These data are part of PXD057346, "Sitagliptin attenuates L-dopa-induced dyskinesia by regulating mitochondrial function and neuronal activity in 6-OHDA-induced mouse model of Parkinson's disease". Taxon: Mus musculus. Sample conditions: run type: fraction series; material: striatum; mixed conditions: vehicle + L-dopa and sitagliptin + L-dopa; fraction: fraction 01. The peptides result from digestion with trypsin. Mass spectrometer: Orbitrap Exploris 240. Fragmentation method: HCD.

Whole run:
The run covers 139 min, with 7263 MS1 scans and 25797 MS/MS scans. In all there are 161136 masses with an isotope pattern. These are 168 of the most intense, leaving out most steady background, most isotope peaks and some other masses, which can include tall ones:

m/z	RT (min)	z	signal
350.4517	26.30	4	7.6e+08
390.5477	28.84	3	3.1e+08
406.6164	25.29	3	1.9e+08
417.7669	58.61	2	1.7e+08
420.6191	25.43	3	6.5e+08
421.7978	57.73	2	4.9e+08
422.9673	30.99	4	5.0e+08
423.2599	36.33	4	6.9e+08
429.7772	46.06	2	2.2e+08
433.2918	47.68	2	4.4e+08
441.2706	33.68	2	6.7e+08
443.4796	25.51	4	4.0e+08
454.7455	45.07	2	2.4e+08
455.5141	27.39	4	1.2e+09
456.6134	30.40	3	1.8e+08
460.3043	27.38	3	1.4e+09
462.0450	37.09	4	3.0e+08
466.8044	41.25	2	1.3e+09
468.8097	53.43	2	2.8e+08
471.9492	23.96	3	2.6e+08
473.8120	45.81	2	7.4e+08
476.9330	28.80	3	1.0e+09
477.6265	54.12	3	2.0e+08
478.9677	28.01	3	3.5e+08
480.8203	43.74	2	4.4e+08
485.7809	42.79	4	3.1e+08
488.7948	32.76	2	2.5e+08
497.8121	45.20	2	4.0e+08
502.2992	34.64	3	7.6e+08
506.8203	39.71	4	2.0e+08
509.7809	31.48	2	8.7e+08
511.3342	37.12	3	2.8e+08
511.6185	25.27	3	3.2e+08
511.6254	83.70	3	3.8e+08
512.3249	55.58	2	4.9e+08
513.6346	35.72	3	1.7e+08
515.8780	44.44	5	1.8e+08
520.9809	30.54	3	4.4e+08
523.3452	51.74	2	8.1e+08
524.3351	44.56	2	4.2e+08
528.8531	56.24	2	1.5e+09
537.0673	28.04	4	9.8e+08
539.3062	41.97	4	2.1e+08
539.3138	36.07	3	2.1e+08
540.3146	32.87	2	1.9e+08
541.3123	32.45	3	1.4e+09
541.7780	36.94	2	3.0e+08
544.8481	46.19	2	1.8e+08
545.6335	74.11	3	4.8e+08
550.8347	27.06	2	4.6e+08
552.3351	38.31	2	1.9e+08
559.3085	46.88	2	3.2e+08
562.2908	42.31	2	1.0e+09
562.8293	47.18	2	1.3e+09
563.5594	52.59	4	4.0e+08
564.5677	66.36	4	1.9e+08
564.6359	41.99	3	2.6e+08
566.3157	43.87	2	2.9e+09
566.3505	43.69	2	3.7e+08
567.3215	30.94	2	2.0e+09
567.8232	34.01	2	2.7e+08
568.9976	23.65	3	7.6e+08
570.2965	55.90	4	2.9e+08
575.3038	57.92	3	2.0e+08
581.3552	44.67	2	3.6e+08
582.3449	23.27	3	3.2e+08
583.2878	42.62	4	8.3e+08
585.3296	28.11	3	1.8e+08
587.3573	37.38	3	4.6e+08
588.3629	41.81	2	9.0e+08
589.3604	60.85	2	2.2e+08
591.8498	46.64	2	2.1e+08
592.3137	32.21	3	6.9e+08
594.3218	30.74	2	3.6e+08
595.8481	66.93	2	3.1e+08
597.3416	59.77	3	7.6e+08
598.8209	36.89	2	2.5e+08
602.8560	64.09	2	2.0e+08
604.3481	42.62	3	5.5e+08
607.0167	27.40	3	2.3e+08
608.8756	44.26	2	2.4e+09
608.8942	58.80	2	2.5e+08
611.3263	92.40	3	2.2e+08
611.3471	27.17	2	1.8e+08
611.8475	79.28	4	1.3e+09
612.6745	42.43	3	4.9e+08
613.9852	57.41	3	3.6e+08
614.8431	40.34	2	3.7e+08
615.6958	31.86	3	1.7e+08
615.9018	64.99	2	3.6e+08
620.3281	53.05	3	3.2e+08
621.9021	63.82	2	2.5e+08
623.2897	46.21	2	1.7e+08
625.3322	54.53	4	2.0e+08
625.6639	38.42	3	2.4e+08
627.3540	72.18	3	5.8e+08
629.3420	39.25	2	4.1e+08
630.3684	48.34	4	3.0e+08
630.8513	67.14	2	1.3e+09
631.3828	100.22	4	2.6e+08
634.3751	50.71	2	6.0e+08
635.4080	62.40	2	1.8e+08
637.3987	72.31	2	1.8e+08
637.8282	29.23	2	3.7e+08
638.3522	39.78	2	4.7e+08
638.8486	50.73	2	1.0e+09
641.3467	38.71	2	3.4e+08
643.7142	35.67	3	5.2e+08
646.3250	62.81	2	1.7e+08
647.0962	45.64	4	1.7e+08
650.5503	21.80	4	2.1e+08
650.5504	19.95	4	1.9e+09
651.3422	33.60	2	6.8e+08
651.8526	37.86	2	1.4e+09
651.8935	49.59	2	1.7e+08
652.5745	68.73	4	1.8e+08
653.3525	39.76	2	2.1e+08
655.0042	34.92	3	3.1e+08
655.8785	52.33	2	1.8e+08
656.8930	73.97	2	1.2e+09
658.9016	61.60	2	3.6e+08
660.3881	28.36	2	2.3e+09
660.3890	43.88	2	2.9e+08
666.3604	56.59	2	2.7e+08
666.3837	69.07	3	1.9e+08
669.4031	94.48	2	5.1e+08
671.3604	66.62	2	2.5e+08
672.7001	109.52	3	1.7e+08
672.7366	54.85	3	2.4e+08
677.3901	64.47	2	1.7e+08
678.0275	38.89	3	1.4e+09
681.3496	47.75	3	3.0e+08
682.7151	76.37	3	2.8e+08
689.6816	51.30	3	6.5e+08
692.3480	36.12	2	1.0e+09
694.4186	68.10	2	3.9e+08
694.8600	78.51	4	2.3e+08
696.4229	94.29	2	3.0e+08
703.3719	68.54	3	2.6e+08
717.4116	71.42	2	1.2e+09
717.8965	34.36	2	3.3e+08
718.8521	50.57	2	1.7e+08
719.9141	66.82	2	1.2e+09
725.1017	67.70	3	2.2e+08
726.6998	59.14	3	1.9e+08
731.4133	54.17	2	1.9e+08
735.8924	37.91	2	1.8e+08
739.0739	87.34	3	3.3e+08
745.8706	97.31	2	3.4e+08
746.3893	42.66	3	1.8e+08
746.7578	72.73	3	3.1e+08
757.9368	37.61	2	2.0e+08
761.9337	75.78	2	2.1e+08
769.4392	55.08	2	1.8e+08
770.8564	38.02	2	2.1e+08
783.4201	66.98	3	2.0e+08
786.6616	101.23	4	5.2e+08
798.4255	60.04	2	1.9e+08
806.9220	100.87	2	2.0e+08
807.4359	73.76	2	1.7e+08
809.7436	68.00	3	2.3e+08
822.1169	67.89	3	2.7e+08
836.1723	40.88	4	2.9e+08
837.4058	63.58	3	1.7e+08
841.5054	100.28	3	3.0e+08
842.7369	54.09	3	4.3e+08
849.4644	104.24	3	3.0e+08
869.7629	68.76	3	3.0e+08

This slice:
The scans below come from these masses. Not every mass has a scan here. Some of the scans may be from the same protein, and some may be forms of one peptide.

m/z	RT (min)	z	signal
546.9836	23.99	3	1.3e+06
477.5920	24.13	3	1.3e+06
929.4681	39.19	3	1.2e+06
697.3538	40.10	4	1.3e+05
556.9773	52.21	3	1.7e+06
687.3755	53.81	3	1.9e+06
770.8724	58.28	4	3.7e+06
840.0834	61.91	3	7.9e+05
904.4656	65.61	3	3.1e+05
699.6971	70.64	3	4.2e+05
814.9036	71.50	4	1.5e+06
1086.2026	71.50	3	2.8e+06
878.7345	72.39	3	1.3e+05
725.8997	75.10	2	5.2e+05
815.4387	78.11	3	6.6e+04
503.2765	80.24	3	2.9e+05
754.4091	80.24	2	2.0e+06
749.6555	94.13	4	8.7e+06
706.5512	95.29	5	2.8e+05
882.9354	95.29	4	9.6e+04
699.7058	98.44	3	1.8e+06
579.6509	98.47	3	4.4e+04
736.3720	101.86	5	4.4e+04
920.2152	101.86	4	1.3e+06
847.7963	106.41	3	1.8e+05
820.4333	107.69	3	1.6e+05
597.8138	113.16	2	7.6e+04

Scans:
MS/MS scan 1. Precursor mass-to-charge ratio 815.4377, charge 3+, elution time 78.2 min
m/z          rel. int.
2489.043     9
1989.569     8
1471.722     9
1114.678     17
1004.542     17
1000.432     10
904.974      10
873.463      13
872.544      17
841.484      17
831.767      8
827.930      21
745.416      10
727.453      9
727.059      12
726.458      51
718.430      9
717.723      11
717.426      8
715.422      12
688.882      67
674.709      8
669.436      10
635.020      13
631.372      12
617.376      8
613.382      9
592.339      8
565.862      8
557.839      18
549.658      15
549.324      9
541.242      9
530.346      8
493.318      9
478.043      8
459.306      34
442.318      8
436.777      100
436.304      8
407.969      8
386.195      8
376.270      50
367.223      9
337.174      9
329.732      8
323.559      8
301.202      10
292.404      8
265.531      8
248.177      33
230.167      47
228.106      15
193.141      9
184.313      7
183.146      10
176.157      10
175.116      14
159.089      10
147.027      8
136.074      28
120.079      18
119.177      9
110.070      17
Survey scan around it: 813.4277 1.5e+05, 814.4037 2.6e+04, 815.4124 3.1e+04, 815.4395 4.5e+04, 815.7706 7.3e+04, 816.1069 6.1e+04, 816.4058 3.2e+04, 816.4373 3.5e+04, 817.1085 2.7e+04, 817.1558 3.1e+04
Identified fragments:
mz,ion
376.27,y1 +K[TMT6plex]
367.22,y4²⁺ +PLM[Oxidation]
301.20,b1 +[TMT6plex]-A
329.73,b2²⁺ +K[TMT6plex]
872.54,b4 +VD
436.78,b4²⁺
493.32,b5²⁺ +I
1114.68,b6 +E
557.84,b6²⁺
631.37,b7²⁺ +F
688.88,b8²⁺ +D
827.93,b10²⁺ +YD
904.97,b12²⁺ +GP
459.31,y2-CH4SO
669.44,y4-CH4SO
715.42,y4-H2O
726.46,y5-CH4SO
841.48,y6-CH4SO
1004.54,y7-CH4SO
549.32,b6-NH3²⁺
120.08,imm(F)
136.07,imm(Y)
230.17,intact tag
Best match: [TMT6plex]-AK[TMT6plex]VDIEFDYDGPLM[Oxidation]K[TMT6plex] 0.98

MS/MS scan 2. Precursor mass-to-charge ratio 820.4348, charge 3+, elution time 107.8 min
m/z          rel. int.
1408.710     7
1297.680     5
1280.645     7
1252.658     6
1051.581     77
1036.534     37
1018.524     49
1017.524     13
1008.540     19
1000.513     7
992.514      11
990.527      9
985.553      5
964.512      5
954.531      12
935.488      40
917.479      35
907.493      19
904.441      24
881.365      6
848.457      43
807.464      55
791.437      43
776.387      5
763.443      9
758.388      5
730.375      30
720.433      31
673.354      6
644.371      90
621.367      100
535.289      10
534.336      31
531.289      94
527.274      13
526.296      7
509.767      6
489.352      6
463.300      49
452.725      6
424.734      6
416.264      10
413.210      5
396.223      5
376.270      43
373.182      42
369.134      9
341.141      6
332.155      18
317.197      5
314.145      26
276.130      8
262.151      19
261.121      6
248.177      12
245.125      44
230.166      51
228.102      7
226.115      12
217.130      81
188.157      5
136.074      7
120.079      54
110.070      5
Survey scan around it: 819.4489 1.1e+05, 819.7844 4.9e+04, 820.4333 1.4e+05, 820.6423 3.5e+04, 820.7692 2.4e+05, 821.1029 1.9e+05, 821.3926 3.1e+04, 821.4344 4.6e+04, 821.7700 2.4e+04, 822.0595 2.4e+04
Identified fragments:
mz,ion
376.27,y1 +K[TMT6plex]
463.30,y2 +S
534.34,y3 +A
621.37,y4 +S
720.43,y5 +V
807.46,y6 +S
954.53,y7 +F
1051.58,y8 +P
526.30,y8²⁺
317.20,b1 +[TMT6plex]-S
416.26,b2 +V
531.29,b3 +D
644.37,b4 +I
791.44,b5 +F
848.46,b6 +G
935.49,b7 +S
1036.53,b8 +T
1280.65,b10 +PF
1408.71,b11 +Q
917.48,b7-H2O
1018.52,b8-H2O
763.44,a5
907.49,a7
1008.54,a8
1252.66,a10
217.13,PF-CO internal
226.12,QP internal
245.13,PF internal
276.13,FQ internal
314.15,PFS-H2O internal
332.16,PFS internal
373.18,PFQ internal
120.08,imm(F)
230.17,intact tag
Best match: [TMT6plex]-SVDIFGSTPFQPFSVSASK[TMT6plex] 0.99

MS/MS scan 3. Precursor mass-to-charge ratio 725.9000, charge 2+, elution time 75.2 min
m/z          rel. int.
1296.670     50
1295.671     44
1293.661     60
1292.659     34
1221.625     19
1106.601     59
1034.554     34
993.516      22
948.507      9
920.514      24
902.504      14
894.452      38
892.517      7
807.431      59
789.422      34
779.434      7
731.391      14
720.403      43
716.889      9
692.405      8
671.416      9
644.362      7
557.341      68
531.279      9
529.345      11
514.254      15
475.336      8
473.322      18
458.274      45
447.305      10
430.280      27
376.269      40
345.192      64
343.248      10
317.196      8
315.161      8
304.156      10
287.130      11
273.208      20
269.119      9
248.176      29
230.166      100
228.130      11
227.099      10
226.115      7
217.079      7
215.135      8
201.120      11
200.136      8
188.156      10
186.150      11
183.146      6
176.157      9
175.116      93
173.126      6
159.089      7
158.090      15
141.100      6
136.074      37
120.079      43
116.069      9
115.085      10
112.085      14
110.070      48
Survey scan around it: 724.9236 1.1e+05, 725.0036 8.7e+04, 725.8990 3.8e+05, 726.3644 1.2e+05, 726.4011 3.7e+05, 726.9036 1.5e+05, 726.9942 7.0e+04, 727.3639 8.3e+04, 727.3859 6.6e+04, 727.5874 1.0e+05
Identified fragments:
mz,ion
175.12,y1 +R
304.16,y2 +E
531.28,y4 +NL
644.36,y5 +L
731.39,y6 +S
894.45,y7 +Y
993.52,y8 +V
1106.60,y9 +L
345.19,b1 +[TMT6plex]-D
458.27,b2 +L
557.34,b3 +V
720.40,b4 +Y
807.43,b5 +S
920.51,b6 +L
1034.55,b7 +N
158.09,y1-NH3
287.13,y2-NH3
514.25,y4-NH3
789.42,b5-H2O
902.50,b6-H2O
317.20,a1
430.28,a2
529.35,a3
692.41,a4
779.43,a5
892.52,a6
716.89,parent-H2O²⁺
173.13,SL-CO internal
200.14,LN-CO internal
201.12,SL internal
228.13,LN internal
315.16,SLN internal
112.09,imm(R-NH3)
136.07,imm(Y)
230.17,intact tag
Best match: [TMT6plex]-DLVYSLNLER 0.99

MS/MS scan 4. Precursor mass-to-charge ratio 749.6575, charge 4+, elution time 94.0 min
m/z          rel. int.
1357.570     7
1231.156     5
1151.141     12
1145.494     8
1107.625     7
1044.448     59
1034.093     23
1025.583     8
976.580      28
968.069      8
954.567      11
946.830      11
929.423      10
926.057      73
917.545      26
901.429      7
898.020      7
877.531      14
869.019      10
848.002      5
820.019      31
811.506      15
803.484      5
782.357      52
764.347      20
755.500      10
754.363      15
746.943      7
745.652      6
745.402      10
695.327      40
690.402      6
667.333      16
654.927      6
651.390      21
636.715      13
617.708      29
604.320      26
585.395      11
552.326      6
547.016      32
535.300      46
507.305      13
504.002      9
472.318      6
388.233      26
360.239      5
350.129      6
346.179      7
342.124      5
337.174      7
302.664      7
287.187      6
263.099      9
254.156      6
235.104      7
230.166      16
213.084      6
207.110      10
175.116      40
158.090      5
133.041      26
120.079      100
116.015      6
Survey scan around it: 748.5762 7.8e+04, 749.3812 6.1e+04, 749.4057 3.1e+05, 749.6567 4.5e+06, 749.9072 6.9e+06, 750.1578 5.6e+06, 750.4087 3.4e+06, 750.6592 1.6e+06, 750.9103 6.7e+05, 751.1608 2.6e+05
Identified fragments:
mz,ion
175.12,y1 +R
472.32,y4 +LIA
585.40,y8²⁺
755.50,y11²⁺ +AIR
504.00,y11³⁺
820.02,y12²⁺ +E
547.02,y12³⁺
877.53,y13²⁺ +D
926.06,y14²⁺ +P
617.71,y14³⁺
976.58,y15²⁺ +T
651.39,y15³⁺
1034.09,y16²⁺ +D
1107.63,y17²⁺ +F
1151.14,y18²⁺ +S
1231.16,y19²⁺ +C[Carbamidomethyl]
287.19,b1 +[TMT6plex]-G
388.23,b2 +T
535.30,b3 +F
695.33,b4 +C[Carbamidomethyl]
782.36,b5 +S
929.42,b6 +F
1044.45,b7 +D
1145.49,b8 +T
1357.57,b10 +PD
158.09,y1-NH3
654.93,y9-NH3²⁺
811.51,y12-NH3²⁺
869.02,y13-NH3²⁺
917.55,y14-NH3²⁺
968.07,y15-NH3²⁺
1025.58,y16-NH3²⁺
764.35,b5-H2O
360.24,a2
507.31,a3
667.33,a4
754.36,a5
901.43,a6
745.40,parent-NH3⁴⁺
207.11,SF-CO internal
213.08,PD internal
235.10,SF internal
263.10,FD internal
342.12,PDE internal
350.13,SFD internal
120.08,imm(F)
133.04,imm(C(cam))
230.17,intact tag
745.65,parent-NH3⁴⁺ iso1
Best match: [TMT6plex]-GTFC[Carbamidomethyl]SFDTPDEAIRNK[TMT6plex]LILIAR 0.99

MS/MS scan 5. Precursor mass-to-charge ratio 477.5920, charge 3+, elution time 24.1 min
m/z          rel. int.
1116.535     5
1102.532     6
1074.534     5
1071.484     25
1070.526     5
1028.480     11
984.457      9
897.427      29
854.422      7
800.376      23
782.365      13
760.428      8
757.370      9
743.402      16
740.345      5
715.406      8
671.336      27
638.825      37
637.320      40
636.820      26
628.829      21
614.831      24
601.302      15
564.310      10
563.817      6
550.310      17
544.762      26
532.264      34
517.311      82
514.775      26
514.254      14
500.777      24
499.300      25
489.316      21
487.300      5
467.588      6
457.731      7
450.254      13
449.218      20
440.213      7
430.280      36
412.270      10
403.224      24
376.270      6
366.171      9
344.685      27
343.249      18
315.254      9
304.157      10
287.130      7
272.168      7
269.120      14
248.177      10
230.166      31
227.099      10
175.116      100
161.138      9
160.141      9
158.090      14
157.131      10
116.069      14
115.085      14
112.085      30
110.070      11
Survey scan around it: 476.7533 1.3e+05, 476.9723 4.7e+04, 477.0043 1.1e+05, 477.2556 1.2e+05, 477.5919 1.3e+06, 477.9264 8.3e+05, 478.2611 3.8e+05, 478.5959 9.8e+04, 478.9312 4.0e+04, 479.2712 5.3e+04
Identified fragments:
mz,ion
175.12,y1 +R
304.16,y2 +E
403.22,y3 +V
532.26,y4 +E
344.69,y5²⁺ +R
457.73,y7²⁺ +PE
544.76,y9²⁺ +SS
343.25,b1 +[TMT6plex]-L
430.28,b2 +S
517.31,b3 +S
743.40,b5 +PE
450.25,b6²⁺ +R
514.78,b7²⁺ +E
564.31,b8²⁺ +V
628.83,b9²⁺ +E
158.09,y1-NH3
287.13,y2-NH3
514.25,y4-H2O
671.34,y5-NH3
800.38,y6-NH3
897.43,y7-NH3
449.22,y7-NH3²⁺
984.46,y8-NH3
1071.48,y9-NH3
412.27,b2-H2O
499.30,b3-H2O
315.25,a1
489.32,a3
715.41,a5
227.10,PE internal
740.35,PEREVE internal
112.09,imm(R-NH3)
230.17,intact tag
Best match: [TMT6plex]-LSSPEREVER 0.99

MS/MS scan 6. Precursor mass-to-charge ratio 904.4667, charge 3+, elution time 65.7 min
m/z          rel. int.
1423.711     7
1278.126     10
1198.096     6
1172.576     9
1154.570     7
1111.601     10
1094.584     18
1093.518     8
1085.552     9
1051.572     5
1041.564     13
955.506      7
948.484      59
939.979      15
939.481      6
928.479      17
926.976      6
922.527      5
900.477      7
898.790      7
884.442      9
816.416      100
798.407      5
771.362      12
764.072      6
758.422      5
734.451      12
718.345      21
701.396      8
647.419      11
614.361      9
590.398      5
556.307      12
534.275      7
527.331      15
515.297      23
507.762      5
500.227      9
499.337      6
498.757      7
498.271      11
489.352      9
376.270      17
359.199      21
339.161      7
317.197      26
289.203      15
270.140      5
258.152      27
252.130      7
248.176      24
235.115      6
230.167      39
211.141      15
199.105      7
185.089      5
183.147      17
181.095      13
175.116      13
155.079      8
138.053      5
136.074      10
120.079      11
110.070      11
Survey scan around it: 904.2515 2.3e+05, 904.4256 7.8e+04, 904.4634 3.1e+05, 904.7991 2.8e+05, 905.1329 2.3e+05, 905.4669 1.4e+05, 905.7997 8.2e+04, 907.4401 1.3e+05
Identified fragments:
mz,ion
175.12,y1 +R
359.20,y3 +PS
515.30,y4 +R
258.15,y4²⁺
1111.60,y10
556.31,y10²⁺
948.48,y18²⁺
1198.10,y23²⁺
317.20,b1 +[TMT6plex]-S
527.33,b3 +PI
614.36,b4 +S
701.40,b5 +S
816.42,b6 +D
1085.55,b9 +PTA
1172.58,b10 +S
498.27,y4-NH3
771.36,y7-NH3
884.44,y8-NH3
1094.58,y10-NH3
1423.71,y13-NH3
939.48,y18-H2O²⁺
939.98,y18-NH3²⁺
798.41,b6-H2O
1154.57,b10-H2O
289.20,a1
499.34,a3
898.79,parent-NH3³⁺
181.10,PT-H2O internal
183.15,PI-CO internal
185.09,PS internal
199.11,PT internal
211.14,PI internal
252.13,PTA-H2O internal
270.14,PTA internal
500.23,PISSD internal
230.17,intact tag
Best match: [TMT6plex]-SPISSDPTASVTNNPILSADRPSR 0.90

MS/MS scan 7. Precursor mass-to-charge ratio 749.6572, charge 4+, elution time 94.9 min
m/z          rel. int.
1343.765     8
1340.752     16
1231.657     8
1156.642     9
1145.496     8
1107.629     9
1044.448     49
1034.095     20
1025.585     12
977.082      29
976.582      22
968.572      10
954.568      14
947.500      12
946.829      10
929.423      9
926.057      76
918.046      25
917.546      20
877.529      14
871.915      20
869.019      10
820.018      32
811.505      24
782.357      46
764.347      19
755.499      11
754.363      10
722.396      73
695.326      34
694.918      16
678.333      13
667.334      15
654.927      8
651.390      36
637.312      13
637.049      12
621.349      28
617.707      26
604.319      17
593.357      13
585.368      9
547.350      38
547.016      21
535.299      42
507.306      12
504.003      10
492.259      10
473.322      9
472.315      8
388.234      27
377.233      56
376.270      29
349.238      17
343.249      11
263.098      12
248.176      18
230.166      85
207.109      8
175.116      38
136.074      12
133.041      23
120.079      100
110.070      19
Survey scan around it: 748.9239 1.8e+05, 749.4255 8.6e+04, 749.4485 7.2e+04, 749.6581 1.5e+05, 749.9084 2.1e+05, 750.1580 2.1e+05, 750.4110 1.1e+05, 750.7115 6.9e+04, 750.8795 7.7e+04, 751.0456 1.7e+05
The same precursor as scan 4. The peaks in common include that scan's y12³⁺, y13²⁺, y14²⁺, y14³⁺, y15²⁺, y15³⁺, y16²⁺ and y17²⁺.
Identified fragments:
mz,ion
175.12,y1 +R
472.32,y4 +LIA
755.50,y11²⁺
504.00,y11³⁺
820.02,y12²⁺ +E
547.02,y12³⁺
877.53,y13²⁺ +D
926.06,y14²⁺ +P
617.71,y14³⁺
976.58,y15²⁺ +T
651.39,y15³⁺
1034.10,y16²⁺ +D
1107.63,y17²⁺ +F
388.23,b2 +[TMT6plex]-GT
535.30,b3 +F
695.33,b4 +C[Carbamidomethyl]
782.36,b5 +S
929.42,b6 +F
1044.45,b7 +D
1145.50,b8 +T
654.93,y9-NH3²⁺
811.51,y12-NH3²⁺
869.02,y13-NH3²⁺
917.55,y14-NH3²⁺
1025.59,y16-NH3²⁺
764.35,b5-H2O
507.31,a3
667.33,a4
754.36,a5
263.10,FD internal
120.08,imm(F)
133.04,imm(C(cam))
230.17,intact tag
547.35,y12³⁺ iso1
918.05,y14-NH3²⁺ iso1
977.08,y15²⁺ iso1
Best match: [TMT6plex]-GTFC[Carbamidomethyl]SFDTPDEAIRNK[TMT6plex]LILIAR 0.99

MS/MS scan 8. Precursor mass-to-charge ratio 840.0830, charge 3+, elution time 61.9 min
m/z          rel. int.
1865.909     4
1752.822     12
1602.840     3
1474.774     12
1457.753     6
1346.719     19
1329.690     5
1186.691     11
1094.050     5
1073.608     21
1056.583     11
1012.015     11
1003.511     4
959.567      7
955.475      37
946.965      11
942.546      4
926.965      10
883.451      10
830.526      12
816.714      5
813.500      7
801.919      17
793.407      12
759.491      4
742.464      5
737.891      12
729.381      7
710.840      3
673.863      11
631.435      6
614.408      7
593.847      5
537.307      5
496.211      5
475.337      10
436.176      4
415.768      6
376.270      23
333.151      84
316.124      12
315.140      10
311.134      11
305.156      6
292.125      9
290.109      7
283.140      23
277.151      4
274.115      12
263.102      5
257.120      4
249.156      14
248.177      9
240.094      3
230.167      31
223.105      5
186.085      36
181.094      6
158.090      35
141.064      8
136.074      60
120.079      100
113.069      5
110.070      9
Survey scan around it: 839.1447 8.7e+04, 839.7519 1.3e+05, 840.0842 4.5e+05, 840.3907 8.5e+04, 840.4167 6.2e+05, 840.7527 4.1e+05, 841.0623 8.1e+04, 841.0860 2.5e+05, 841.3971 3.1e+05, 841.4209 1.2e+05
Identified fragments:
mz,ion
376.27,y1 +K[TMT6plex]
475.34,y2 +V
631.44,y3 +R
759.49,y4 +Q
830.53,y5 +A
415.77,y5²⁺
959.57,y6 +E
1073.61,y7 +N
537.31,y7²⁺
1186.69,y8 +I
593.85,y8²⁺
1346.72,y9 +C[Carbamidomethyl]
673.86,y9²⁺
1474.77,y10 +Q
737.89,y10²⁺
1602.84,y11 +Q
801.92,y11²⁺
883.45,y12²⁺ +Y
926.97,y13²⁺ +S
955.48,y14²⁺ +G
1012.02,y15²⁺ +I
186.09,b2 +NA
333.15,b3 +F
496.21,b4 +Y
614.41,y3-NH3
742.46,y4-NH3
813.50,y5-NH3
942.55,y6-NH3
1056.58,y7-NH3
1329.69,y9-NH3
1457.75,y10-NH3
729.38,y10-NH3²⁺
793.41,y11-NH3²⁺
946.97,y14-NH3²⁺
1003.51,y15-NH3²⁺
315.14,b3-H2O
316.12,b3-NH3
158.09,a2
305.16,a3
249.16,YI-CO internal
257.12,QQ internal
277.15,YI internal
283.14,FY-CO internal
292.13,YQ internal
311.13,FY internal
436.18,GSYQ internal
120.08,imm(F)
136.07,imm(Y)
230.17,intact tag
Best match: NAFYIGSYQQC[Carbamidomethyl]INEAQRVK[TMT6plex] 0.99

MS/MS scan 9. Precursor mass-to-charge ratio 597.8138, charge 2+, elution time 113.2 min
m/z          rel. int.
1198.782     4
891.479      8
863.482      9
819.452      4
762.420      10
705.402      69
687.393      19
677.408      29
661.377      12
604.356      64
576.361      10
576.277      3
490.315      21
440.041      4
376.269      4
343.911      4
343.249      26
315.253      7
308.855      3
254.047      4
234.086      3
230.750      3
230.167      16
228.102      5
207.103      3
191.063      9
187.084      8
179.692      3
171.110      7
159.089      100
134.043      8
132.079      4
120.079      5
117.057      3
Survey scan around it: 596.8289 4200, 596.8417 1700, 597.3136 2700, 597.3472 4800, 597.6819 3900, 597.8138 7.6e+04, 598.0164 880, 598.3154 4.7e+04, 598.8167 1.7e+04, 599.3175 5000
Identified fragments:
mz,ion
134.04,y1 +D
191.06,y2 +G
343.25,b1 +[TMT6plex]-I
490.32,b2 +F
604.36,b3 +N
705.40,b4 +T
891.48,b5 +W
687.39,b4-H2O
315.25,a1
576.36,a3
677.41,a4
863.48,a5
171.11,LG internal
120.08,imm(F)
159.09,imm(W)
230.17,intact tag
Best match: [TMT6plex]-IFNTWLGD 0.99

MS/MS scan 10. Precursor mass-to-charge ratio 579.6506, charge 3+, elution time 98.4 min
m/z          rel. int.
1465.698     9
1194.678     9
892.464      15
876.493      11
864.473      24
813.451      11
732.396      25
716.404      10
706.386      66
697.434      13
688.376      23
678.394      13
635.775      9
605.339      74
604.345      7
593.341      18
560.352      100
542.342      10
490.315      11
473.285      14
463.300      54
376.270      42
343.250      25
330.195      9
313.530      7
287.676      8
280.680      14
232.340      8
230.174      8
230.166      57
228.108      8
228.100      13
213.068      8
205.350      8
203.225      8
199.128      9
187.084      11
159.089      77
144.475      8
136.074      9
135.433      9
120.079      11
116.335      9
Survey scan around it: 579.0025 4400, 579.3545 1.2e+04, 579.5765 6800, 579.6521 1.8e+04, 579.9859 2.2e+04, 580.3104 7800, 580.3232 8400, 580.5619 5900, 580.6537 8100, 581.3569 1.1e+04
Identified fragments:
mz,ion
376.27,y1 +K[TMT6plex]
463.30,y2 +S
560.35,y3 +P
280.68,y3²⁺
732.40,y5 +GD
343.25,b1 +[TMT6plex]-I
490.32,b2 +F
605.34,b3 +N[Deamidated]
706.39,b4 +T
892.46,b5 +W
542.34,y3-H2O
688.38,b4-H2O
678.39,a4
864.47,a5
120.08,imm(F)
159.09,imm(W)
230.17,intact tag
Best match: [TMT6plex]-IFN[Deamidated]TWLGDPSK[TMT6plex] 0.99

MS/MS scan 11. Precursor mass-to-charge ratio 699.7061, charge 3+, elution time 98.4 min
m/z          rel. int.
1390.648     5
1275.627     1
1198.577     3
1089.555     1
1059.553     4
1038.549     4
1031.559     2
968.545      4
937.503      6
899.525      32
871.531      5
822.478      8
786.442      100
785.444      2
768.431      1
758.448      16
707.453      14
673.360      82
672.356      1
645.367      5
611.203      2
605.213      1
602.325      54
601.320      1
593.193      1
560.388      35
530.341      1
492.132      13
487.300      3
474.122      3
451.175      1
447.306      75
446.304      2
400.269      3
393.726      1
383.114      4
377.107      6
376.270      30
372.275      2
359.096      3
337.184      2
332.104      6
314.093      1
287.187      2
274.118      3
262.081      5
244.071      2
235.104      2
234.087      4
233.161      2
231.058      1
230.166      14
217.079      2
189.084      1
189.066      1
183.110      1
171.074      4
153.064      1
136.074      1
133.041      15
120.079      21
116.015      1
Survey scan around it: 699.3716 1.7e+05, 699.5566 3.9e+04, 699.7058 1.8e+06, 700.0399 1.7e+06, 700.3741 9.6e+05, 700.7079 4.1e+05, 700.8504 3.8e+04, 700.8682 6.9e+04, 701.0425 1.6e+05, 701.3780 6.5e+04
Identified fragments:
mz,ion
376.27,y1 +K[TMT6plex]
447.31,y2 +A
560.39,y3 +I
707.45,y4 +F
822.48,y5 +D
937.50,y6 +D
1038.55,y7 +T
1198.58,y8 +C[Carbamidomethyl]
287.19,b1 +[TMT6plex]-G
400.27,b2 +L
487.30,b3 +S
602.33,b4 +D
673.36,b5 +A
786.44,b6 +L
899.53,b7 +I
1059.55,b8 +C[Carbamidomethyl]
1275.63,b10 +TD
1390.65,b11 +D
768.43,b6-H2O
372.28,a2
645.37,a5
758.45,a6
871.53,a7
1031.56,a8
189.08,TD-CO internal
217.08,TD internal
231.06,DD internal
234.09,C[Carbamidomethyl]T-CO internal
244.07,C[Carbamidomethyl]T-H2O internal
262.08,C[Carbamidomethyl]T internal
274.12,IC[Carbamidomethyl] internal
314.09,TDD-H2O internal
332.10,TDD internal
359.10,C[Carbamidomethyl]TD-H2O internal
377.11,C[Carbamidomethyl]TD internal
492.13,C[Carbamidomethyl]TDD internal
120.08,imm(F)
133.04,imm(C(cam))
230.17,intact tag
Best match: [TMT6plex]-GLSDALIC[Carbamidomethyl]TDDFIAK[TMT6plex] 0.99

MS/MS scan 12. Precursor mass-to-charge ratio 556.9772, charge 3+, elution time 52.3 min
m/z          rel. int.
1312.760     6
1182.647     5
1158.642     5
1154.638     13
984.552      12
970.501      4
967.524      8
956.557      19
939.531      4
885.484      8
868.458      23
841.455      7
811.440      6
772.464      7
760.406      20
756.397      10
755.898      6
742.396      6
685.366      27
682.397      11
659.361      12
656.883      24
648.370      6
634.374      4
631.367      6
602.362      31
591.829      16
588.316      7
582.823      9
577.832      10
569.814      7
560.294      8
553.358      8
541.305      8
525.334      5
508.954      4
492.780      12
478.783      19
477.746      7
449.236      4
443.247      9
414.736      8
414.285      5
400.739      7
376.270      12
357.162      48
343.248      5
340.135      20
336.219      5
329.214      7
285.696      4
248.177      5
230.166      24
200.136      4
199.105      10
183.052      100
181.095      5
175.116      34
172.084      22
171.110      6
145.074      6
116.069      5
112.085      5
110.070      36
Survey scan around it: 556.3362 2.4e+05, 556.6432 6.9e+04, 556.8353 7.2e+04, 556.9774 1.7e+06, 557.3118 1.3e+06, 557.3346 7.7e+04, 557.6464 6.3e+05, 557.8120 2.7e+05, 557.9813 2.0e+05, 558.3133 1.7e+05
Identified fragments:
mz,ion
376.27,y1 +K[TMT6plex]
602.36,y3 +PE
772.46,y5 +GL
560.29,b4
659.36,b5 +V
760.41,b6 +T
449.24,b7²⁺ +H
477.75,b8²⁺ +G
742.40,b6-H2O
631.37,a5
110.07,imm(H)
230.17,intact tag
Best match: [TMT6plex]-S[Dehydrated]FGGVTHGLPEK[TMT6plex] 0.85

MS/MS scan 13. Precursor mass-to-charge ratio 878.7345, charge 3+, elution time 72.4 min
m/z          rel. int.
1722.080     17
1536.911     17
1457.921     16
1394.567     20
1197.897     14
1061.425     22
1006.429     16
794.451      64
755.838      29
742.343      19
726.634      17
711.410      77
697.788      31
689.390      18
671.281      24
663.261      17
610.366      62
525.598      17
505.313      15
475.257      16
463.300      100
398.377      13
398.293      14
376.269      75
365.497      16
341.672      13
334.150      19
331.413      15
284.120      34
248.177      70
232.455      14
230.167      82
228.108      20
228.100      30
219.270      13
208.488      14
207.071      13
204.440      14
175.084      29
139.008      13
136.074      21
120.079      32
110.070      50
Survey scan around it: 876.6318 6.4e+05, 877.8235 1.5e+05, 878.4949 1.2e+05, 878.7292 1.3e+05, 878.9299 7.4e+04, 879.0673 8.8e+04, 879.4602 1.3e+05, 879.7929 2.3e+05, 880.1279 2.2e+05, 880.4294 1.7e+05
Identified fragments:
mz,ion
376.27,y1 +K[TMT6plex]
463.30,y2 +S
610.37,y3 +F
711.41,y4 +T
334.15,b2 +FW
671.28,b5 +AHE
1394.57,b11
697.79,b11²⁺
794.45,y5-CH4SO
284.12,DPA internal
110.07,imm(H)
120.08,imm(F)
230.17,intact tag
Best match: FWAHEHWGLDDPADVM[Oxidation]TFSK[TMT6plex] 0.90

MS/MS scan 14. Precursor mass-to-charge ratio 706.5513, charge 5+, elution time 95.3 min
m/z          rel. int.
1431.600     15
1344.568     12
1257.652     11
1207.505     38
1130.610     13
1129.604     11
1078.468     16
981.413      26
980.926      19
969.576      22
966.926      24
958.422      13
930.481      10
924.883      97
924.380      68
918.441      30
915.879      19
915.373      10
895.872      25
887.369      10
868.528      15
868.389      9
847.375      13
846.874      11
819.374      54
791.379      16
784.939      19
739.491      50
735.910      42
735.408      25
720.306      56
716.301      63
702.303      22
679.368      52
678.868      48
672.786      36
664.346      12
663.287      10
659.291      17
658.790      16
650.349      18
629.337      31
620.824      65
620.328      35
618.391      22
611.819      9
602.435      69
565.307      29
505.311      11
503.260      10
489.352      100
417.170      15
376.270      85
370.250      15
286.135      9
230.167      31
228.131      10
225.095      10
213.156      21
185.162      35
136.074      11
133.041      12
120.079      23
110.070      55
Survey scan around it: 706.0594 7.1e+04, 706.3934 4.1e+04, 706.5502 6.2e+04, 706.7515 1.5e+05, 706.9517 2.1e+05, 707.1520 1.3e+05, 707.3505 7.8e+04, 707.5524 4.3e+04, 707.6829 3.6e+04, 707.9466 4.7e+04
Identified fragments:
mz,ion
376.27,y1 +K[TMT6plex]
489.35,y2 +L
602.44,y3 +L
739.49,y4 +H
370.25,y4²⁺
868.53,y5 +E
969.58,y6 +T
1129.60,y7 +C[Carbamidomethyl]
565.31,y7²⁺
1257.65,y8 +Q
629.34,y8²⁺
678.87,y9²⁺ +V
735.41,y10²⁺ +L
784.94,y11²⁺ +V
503.26,b3 +[TMT6plex]-DGT
663.29,b4 +C[Carbamidomethyl]
720.31,b5 +G
819.37,b6 +V
918.44,b7 +V
1078.47,b8 +C[Carbamidomethyl]
1207.51,b9 +E
1344.57,b10 +H
672.79,b10²⁺
1431.60,b11 +S
716.30,b11²⁺
895.87,b14²⁺ +PFD
924.38,b15²⁺ +G
980.93,b16²⁺ +I
620.33,y8-H2O²⁺
620.82,y8-NH3²⁺
702.30,b5-H2O
915.37,b15-H2O²⁺
791.38,a6
185.16,IV-CO internal
213.16,IV internal
225.10,HS internal
228.13,VQ internal
286.14,DGI internal
417.17,PFDG internal
110.07,imm(H)
120.08,imm(F)
133.04,imm(C(cam))
230.17,intact tag
679.37,y9²⁺ iso1
735.91,y10²⁺ iso1
915.88,b15-H2O²⁺ iso1
924.88,b15²⁺ iso1
1130.61,y7 iso1
Best match: [TMT6plex]-DGTC[Carbamidomethyl]GVVC[Carbamidomethyl]EHSPFDGIVLVQC[Carbamidomethyl]TEHLLK[TMT6plex] 0.99

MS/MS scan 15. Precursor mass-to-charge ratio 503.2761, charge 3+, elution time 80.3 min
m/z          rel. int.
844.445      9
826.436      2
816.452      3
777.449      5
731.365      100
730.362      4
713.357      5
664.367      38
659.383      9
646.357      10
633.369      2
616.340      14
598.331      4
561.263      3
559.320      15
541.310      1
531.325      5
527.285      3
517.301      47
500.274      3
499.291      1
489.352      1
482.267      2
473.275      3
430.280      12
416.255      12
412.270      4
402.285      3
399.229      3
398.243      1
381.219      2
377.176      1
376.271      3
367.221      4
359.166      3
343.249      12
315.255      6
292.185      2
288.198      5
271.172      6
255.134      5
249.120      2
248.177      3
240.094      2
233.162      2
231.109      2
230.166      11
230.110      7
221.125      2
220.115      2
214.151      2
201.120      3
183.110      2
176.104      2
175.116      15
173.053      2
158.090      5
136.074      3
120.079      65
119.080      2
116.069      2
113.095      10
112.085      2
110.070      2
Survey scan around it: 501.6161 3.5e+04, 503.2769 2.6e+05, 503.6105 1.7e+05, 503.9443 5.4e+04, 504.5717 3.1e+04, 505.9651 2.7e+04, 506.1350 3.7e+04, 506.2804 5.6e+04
Identified fragments:
mz,ion
175.12,y1 +R
288.20,y2 +L
416.26,y3 +Q
517.30,y4 +T
664.37,y5 +F
777.45,y6 +L
343.25,b1 +[TMT6plex]-L
430.28,b2 +S
559.32,b3 +E
616.34,b4 +G
731.37,b5 +D
844.45,b6 +L
158.09,y1-NH3
271.17,y2-NH3
398.24,y3-H2O
399.23,y3-NH3
499.29,y4-H2O
500.27,y4-NH3
646.36,y5-H2O
412.27,b2-H2O
541.31,b3-H2O
598.33,b4-H2O
713.36,b5-H2O
826.44,b6-H2O
315.26,a1
402.29,a2
531.33,a3
816.45,a6
173.05,GD internal
221.13,FT-CO internal
230.11,TQ internal
231.11,FT-H2O internal
249.12,FT internal
359.17,FTQ-H2O internal
377.18,FTQ internal
112.09,imm(R-NH3)
120.08,imm(F)
230.17,intact tag
Best match: [TMT6plex]-LSEGDLFTQLR 0.99

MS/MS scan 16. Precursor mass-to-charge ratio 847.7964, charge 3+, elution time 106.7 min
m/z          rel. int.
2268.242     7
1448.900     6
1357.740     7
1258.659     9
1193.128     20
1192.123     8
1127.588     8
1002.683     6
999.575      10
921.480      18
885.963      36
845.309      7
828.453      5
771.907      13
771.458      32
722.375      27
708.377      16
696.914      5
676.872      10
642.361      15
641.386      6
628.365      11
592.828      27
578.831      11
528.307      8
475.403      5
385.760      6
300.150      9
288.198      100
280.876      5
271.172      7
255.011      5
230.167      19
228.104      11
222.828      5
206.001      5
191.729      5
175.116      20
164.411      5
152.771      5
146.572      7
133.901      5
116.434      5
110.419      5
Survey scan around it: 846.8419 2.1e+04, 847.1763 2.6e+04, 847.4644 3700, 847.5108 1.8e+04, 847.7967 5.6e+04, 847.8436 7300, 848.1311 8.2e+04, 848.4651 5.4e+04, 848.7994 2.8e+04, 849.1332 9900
Identified fragments:
mz,ion
175.12,y1 +R
288.20,y2 +I
771.46,y7
999.58,y9 +ID
1258.66,y11 +C[Carbamidomethyl]V
1357.74,y12 +V
528.31,b6²⁺
592.83,b7²⁺ +E
642.36,b8²⁺ +V
722.38,b9²⁺ +C[Carbamidomethyl]
771.91,b10²⁺ +V
828.45,b11²⁺ +I
885.96,b12²⁺ +D
921.48,b13²⁺ +A
1127.59,b17²⁺
271.17,y2-NH3
300.15,IDA internal
230.17,intact tag
Best match: [TMT6plex]-GPGK[TMT6plex]QEEVC[Carbamidomethyl]VIDALLADIR 0.99

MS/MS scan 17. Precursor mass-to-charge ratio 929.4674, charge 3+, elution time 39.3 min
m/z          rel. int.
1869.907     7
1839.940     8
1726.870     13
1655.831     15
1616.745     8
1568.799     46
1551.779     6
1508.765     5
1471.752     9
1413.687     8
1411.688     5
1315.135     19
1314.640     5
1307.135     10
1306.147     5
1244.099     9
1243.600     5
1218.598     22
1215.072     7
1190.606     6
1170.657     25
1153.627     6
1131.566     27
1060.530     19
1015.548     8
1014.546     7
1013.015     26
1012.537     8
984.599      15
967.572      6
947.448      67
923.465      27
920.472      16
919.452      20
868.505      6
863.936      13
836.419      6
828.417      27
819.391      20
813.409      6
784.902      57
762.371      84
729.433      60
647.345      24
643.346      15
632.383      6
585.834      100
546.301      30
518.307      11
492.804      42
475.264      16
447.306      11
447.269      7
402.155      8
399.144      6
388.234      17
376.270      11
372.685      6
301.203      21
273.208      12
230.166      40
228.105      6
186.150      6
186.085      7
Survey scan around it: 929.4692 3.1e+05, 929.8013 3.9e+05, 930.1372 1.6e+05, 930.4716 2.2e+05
Identified fragments:
mz,ion
376.27,y1 +K[TMT6plex]
447.31,y2 +A
632.38,y4 +GQ
729.43,y5 +P
984.60,y7 +VR
492.80,y7²⁺
1170.66,y9 +GE
585.83,y9²⁺
643.35,y10²⁺ +N[Deamidated]
1471.75,y12 +GE
1568.80,y13 +P
784.90,y13²⁺
1655.83,y14 +S
828.42,y14²⁺
1726.87,y15 +A
863.94,y15²⁺
1839.94,y16 +L
920.47,y16²⁺
1013.02,y18²⁺ +GQ
1243.60,y23²⁺
301.20,b1 +[TMT6plex]-A
388.23,b2 +S
475.26,b3 +S
546.30,b4 +A
647.35,b5 +T
762.37,b6 +D
819.39,b7 +G
947.45,b8 +Q
1060.53,b9 +L
1131.57,b10 +A
1218.60,b11 +S
1616.75,b15
868.51,y6-NH3
967.57,y7-NH3
1153.63,y9-NH3
1551.78,y13-NH3
273.21,a1
447.27,a3
518.31,a4
919.45,a8
1190.61,a11
923.47,parent-H2O³⁺
186.09,GQ internal
399.14,PGEN[Deamidated] internal
402.16,TDGQ internal
230.17,intact tag
1244.10,y23²⁺ iso1
Best match: [TMT6plex]-ASSATDGQLASPGEN[Deamidated]GEVRPGQAK[TMT6plex] 0.99

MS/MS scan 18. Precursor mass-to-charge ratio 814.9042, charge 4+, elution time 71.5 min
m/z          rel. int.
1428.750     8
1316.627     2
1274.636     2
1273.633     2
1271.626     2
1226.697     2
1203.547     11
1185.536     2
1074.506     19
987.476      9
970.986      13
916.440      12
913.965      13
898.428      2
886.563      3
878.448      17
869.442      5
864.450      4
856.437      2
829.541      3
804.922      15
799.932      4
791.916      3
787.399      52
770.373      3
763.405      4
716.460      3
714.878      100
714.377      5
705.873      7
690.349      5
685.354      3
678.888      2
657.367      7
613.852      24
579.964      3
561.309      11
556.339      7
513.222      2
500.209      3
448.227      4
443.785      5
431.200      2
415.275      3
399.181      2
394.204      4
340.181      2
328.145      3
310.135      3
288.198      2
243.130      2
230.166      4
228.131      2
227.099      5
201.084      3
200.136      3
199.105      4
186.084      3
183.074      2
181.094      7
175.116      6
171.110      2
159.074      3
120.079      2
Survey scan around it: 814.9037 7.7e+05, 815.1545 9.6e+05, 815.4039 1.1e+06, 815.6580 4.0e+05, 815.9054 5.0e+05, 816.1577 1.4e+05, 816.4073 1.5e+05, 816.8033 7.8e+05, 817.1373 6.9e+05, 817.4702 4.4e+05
Identified fragments:
mz,ion
175.12,y1 +R
288.20,y2 +I
448.23,y3 +C[Carbamidomethyl]
561.31,y4 +L
690.35,y5 +E
787.40,y6 +P
394.20,y6²⁺
916.44,y7 +E
987.48,y8 +A
1074.51,y9 +S
1203.55,y10 +E
1316.63,y11 +L
716.46,b2 +[TMT6plex]-EK[TMT6plex]
829.54,b3 +L
415.28,b3²⁺
886.56,b4 +G
443.79,b4²⁺
556.34,b6²⁺ +PQ
1226.70,b7 +D
613.85,b7²⁺
657.37,b8²⁺ +S
1428.75,b9 +D
714.88,b9²⁺
763.41,b10²⁺ +P
878.45,b12²⁺ +TE
913.97,b13²⁺ +A
970.99,b14²⁺ +N
431.20,y3-NH3
770.37,y6-NH3
898.43,y7-H2O
1185.54,y10-H2O
705.87,b9-H2O²⁺
804.92,b11-H2O²⁺
869.44,b12-H2O²⁺
159.07,SA internal
171.11,LG internal
181.09,PT-H2O internal
183.07,EA-H2O internal
186.08,AN internal
199.11,PT internal
200.14,NL-CO internal
201.08,EA internal
227.10,EP internal
228.13,NL internal
243.13,LE internal
310.14,PTE-H2O internal
328.15,PTE internal
340.18,PEL internal
399.18,PTEA internal
500.21,PELC[Carbamidomethyl] internal
513.22,PTEAN internal
230.17,intact tag
Best match: [TMT6plex]-EK[TMT6plex]LGPQDSDPTEANLESAEPELC[Carbamidomethyl]IR 0.99

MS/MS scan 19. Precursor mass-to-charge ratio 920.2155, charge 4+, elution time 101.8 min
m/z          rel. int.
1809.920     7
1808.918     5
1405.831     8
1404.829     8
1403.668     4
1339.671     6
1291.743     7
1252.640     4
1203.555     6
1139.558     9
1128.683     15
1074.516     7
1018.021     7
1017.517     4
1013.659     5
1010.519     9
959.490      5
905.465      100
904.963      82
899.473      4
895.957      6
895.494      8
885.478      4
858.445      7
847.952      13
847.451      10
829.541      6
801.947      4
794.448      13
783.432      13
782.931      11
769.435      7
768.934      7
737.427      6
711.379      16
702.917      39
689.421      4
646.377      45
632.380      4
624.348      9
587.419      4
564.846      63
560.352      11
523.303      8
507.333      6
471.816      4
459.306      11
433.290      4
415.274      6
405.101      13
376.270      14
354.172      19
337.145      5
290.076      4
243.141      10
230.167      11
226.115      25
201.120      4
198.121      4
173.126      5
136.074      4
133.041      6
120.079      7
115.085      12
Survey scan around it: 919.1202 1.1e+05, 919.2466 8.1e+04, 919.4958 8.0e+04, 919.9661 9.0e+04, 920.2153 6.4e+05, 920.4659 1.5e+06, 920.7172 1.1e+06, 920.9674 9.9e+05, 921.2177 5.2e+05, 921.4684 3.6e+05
Identified fragments:
mz,ion
376.27,y1 +K[TMT6plex]
523.30,y2 +M[Oxidation]
624.35,y3 +T
711.38,y4 +S
858.45,y5 +F
959.49,y6 +T
1074.52,y7 +D
1203.56,y8 +E
1403.67,y10 +SL
587.42,b1 +[TMT6plex]-K[TMT6plex]
829.54,b3 +LE
415.27,b3²⁺
471.82,b4²⁺ +L
1013.66,b5 +A
507.33,b5²⁺
1128.68,b6 +D
564.85,b6²⁺
1291.74,b7 +Y
646.38,b7²⁺
1404.83,b8 +L
702.92,b8²⁺
782.93,b9²⁺ +C[Carbamidomethyl]
847.45,b10²⁺ +E
1808.92,b11 +D
904.96,b11²⁺
1017.52,b13²⁺ +PQ
459.31,y2-CH4SO
560.35,y3-CH4SO
794.45,y5-CH4SO
895.49,y6-CH4SO
1010.52,y7-CH4SO
1139.56,y8-CH4SO
1252.64,y9-CH4SO
1339.67,y10-CH4SO
895.96,b11-H2O²⁺
173.13,LS-CO internal
198.12,PQ-CO internal
201.12,LS internal
226.12,PQ internal
290.08,C[Carbamidomethyl]E internal
354.17,PQQ internal
405.10,C[Carbamidomethyl]ED internal
120.08,imm(F)
133.04,imm(C(cam))
136.07,imm(Y)
230.17,intact tag
783.43,b9²⁺ iso1
847.95,b10²⁺ iso1
905.47,b11²⁺ iso1
1018.02,b13²⁺ iso1
1405.83,b8 iso1
1809.92,b11 iso1
Best match: [TMT6plex]-K[TMT6plex]LELADYLC[Carbamidomethyl]EDPQQLSLEDTFSTM[Oxidation]K[TMT6plex] 0.99

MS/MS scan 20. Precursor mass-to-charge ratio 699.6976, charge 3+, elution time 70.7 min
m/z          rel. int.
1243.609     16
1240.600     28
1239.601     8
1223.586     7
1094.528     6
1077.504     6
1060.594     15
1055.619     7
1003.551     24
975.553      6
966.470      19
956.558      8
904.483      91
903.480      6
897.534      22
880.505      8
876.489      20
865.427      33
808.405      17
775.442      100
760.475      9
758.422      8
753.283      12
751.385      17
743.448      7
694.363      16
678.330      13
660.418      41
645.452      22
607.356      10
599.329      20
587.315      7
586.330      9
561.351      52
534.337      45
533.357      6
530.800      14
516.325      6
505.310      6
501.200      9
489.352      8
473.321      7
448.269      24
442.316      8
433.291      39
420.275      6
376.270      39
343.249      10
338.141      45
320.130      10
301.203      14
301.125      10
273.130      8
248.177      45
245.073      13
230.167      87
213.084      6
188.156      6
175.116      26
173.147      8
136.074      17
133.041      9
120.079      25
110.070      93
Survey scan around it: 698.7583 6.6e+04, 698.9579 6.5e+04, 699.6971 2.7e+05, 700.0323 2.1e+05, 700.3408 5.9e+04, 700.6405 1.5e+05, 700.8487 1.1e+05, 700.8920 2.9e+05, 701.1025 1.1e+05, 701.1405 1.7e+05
Identified fragments:
mz,ion
376.27,y1 +K[TMT6plex]
433.29,y2 +G
534.34,y3 +T
694.36,y4 +C[Carbamidomethyl]
751.39,y5 +G
808.41,y6 +G
865.43,y7 +G
966.47,y8 +T
1094.53,y9 +Q
301.20,b1 +[TMT6plex]-A
448.27,b2 +F
561.35,b3 +L
660.42,b4 +V
775.44,b5 +D
904.48,b6 +E
1003.55,b7 +V
516.33,y3-H2O
1077.50,y9-NH3
420.28,a2
533.36,a3
876.49,a6
975.55,a7
245.07,DE internal
120.08,imm(F)
133.04,imm(C(cam))
230.17,intact tag
Best match: [TMT6plex]-AFLVDEVQTGGGC[Carbamidomethyl]TGK[TMT6plex] 0.99

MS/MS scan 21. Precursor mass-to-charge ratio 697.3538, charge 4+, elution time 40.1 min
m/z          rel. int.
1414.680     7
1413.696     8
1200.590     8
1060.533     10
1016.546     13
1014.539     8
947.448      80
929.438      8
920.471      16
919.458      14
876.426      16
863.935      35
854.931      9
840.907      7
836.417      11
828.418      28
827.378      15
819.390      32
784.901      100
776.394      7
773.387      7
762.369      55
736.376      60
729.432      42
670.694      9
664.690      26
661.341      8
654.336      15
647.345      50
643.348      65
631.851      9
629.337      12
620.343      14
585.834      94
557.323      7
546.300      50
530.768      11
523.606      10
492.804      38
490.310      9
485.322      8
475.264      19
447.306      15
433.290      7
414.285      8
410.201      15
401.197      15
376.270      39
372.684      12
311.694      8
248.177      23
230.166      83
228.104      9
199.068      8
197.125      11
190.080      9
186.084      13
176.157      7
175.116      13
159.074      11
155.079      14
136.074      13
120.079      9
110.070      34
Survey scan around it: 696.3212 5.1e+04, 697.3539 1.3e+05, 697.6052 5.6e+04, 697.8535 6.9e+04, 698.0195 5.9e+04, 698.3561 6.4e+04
Same neutral mass as scan 17, in a different charge state. The peaks in common include scan 17's y5, y7²⁺, y9²⁺, y10²⁺, y13²⁺, y14²⁺, y15²⁺ and y16²⁺.
Identified fragments:
mz,ion
376.27,y1 +K[TMT6plex]
447.31,y2 +A
729.43,y5 +PGQ
492.80,y7²⁺ +VR
557.32,y8²⁺ +E
585.83,y9²⁺ +G
643.35,y10²⁺ +N[Deamidated]
736.38,y12²⁺ +GE
784.90,y13²⁺ +P
523.61,y13³⁺
828.42,y14²⁺ +S
863.94,y15²⁺ +A
920.47,y16²⁺ +L
475.26,b3 +[TMT6plex]-ASS
546.30,b4 +A
647.35,b5 +T
762.37,b6 +D
819.39,b7 +G
947.45,b8 +Q
1060.53,b9 +L
776.39,y13-NH3²⁺
854.93,y15-H2O²⁺
629.34,b5-H2O
929.44,b8-H2O
1200.59,b11-H2O
919.46,a8
155.08,PG internal
159.07,SA internal
186.08,GQ internal
230.17,intact tag
Best match: [TMT6plex]-ASSATDGQLASPGEN[Deamidated]GEVRPGQAK[TMT6plex] 0.99

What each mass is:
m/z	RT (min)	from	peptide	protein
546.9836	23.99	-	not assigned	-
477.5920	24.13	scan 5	[TMT6plex]-LSSPEREVER	Cope
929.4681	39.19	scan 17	[TMT6plex]-ASSATDGQLASPGEN[Deamidated]GEVRPGQAK[TMT6plex]	Prkce
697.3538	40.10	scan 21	[TMT6plex]-ASSATDGQLASPGEN[Deamidated]GEVRPGQAK[TMT6plex]	Prkce
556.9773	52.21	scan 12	[TMT6plex]-S[Dehydrated]FGGVTHGLPEK[TMT6plex]	Acadvl
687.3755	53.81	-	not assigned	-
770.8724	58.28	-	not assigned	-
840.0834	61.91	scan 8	NAFYIGSYQQC[Carbamidomethyl]INEAQRVK[TMT6plex]	Cope
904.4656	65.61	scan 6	[TMT6plex]-SPISSDPTASVTNNPILSADRPSR	Med1
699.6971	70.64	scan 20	[TMT6plex]-AFLVDEVQTGGGC[Carbamidomethyl]TGK[TMT6plex]	Abat
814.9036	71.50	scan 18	[TMT6plex]-EK[TMT6plex]LGPQDSDPTEANLESAEPELC[Carbamidomethyl]IR	Inf2
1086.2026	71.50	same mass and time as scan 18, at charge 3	[TMT6plex]-EK[TMT6plex]LGPQDSDPTEANLESAEPELC[Carbamidomethyl]IR	Inf2
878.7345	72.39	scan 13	FWAHEHWGLDDPADVM[Oxidation]TFSK[TMT6plex]	Abat
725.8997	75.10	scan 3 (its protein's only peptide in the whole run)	[TMT6plex]-DLVYSLNLER	Sema3e (rests on one peptide)
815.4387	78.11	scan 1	[TMT6plex]-AK[TMT6plex]VDIEFDYDGPLM[Oxidation]K[TMT6plex]	Abat
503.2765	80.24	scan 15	[TMT6plex]-LSEGDLFTQLR	Chat
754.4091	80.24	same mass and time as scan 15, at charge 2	[TMT6plex]-LSEGDLFTQLR	Chat
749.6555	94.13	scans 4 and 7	[TMT6plex]-GTFC[Carbamidomethyl]SFDTPDEAIRNK[TMT6plex]LILIAR	Abat
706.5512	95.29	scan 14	[TMT6plex]-DGTC[Carbamidomethyl]GVVC[Carbamidomethyl]EHSPFDGIVLVQC[Carbamidomethyl]TEHLLK[TMT6plex]	Chat
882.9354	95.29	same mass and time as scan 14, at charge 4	[TMT6plex]-DGTC[Carbamidomethyl]GVVC[Carbamidomethyl]EHSPFDGIVLVQC[Carbamidomethyl]TEHLLK[TMT6plex]	Chat
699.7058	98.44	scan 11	[TMT6plex]-GLSDALIC[Carbamidomethyl]TDDFIAK[TMT6plex]	Med1
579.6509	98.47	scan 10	[TMT6plex]-IFN[Deamidated]TWLGDPSK[TMT6plex]	Abat
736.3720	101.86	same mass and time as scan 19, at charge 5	[TMT6plex]-K[TMT6plex]LELADYLC[Carbamidomethyl]EDPQQLSLEDTFSTM[Oxidation]K[TMT6plex]	Inf2
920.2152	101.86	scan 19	[TMT6plex]-K[TMT6plex]LELADYLC[Carbamidomethyl]EDPQQLSLEDTFSTM[Oxidation]K[TMT6plex]	Inf2
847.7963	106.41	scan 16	[TMT6plex]-GPGK[TMT6plex]QEEVC[Carbamidomethyl]VIDALLADIR	Inf2
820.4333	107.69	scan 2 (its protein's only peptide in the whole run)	[TMT6plex]-SVDIFGSTPFQPFSVSASK[TMT6plex]	Bmp2k (rests on one peptide)
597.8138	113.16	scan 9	[TMT6plex]-IFNTWLGD	Abat

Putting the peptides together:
- Scans 1, 4, 7, 9, 10, 13 and 20: 6 peptides of 4-aminobutyrate aminotransferase, mitochondrial (Abat, P61922). These scans cover residues 33-47, 322-357, 378-388 and 437-458 of its 500 residues.
- Scans 5 and 8: 2 peptides of Coatomer subunit epsilon (Cope, O89079). These scans cover residues 24-52 of its 308 residues.
- Scans 6 and 11: 2 peptides of Mediator of RNA polymerase II transcription subunit 1 (Med1, Q925J9). These scans cover residues 482-496 and 1530-1553 of its 1575 residues.
- Scans 14 and 15: 2 peptides of Choline O-acetyltransferase (Chat, Q03059). These scans cover residues 217-227 and 326-352 of its 641 residues.
- Scans 16, 18 and 19: 3 peptides of Inverted formin-2 (Inf2, Q0GNC1). These scans cover residues 16-40, 923-947 and 996-1014 of its 1273 residues.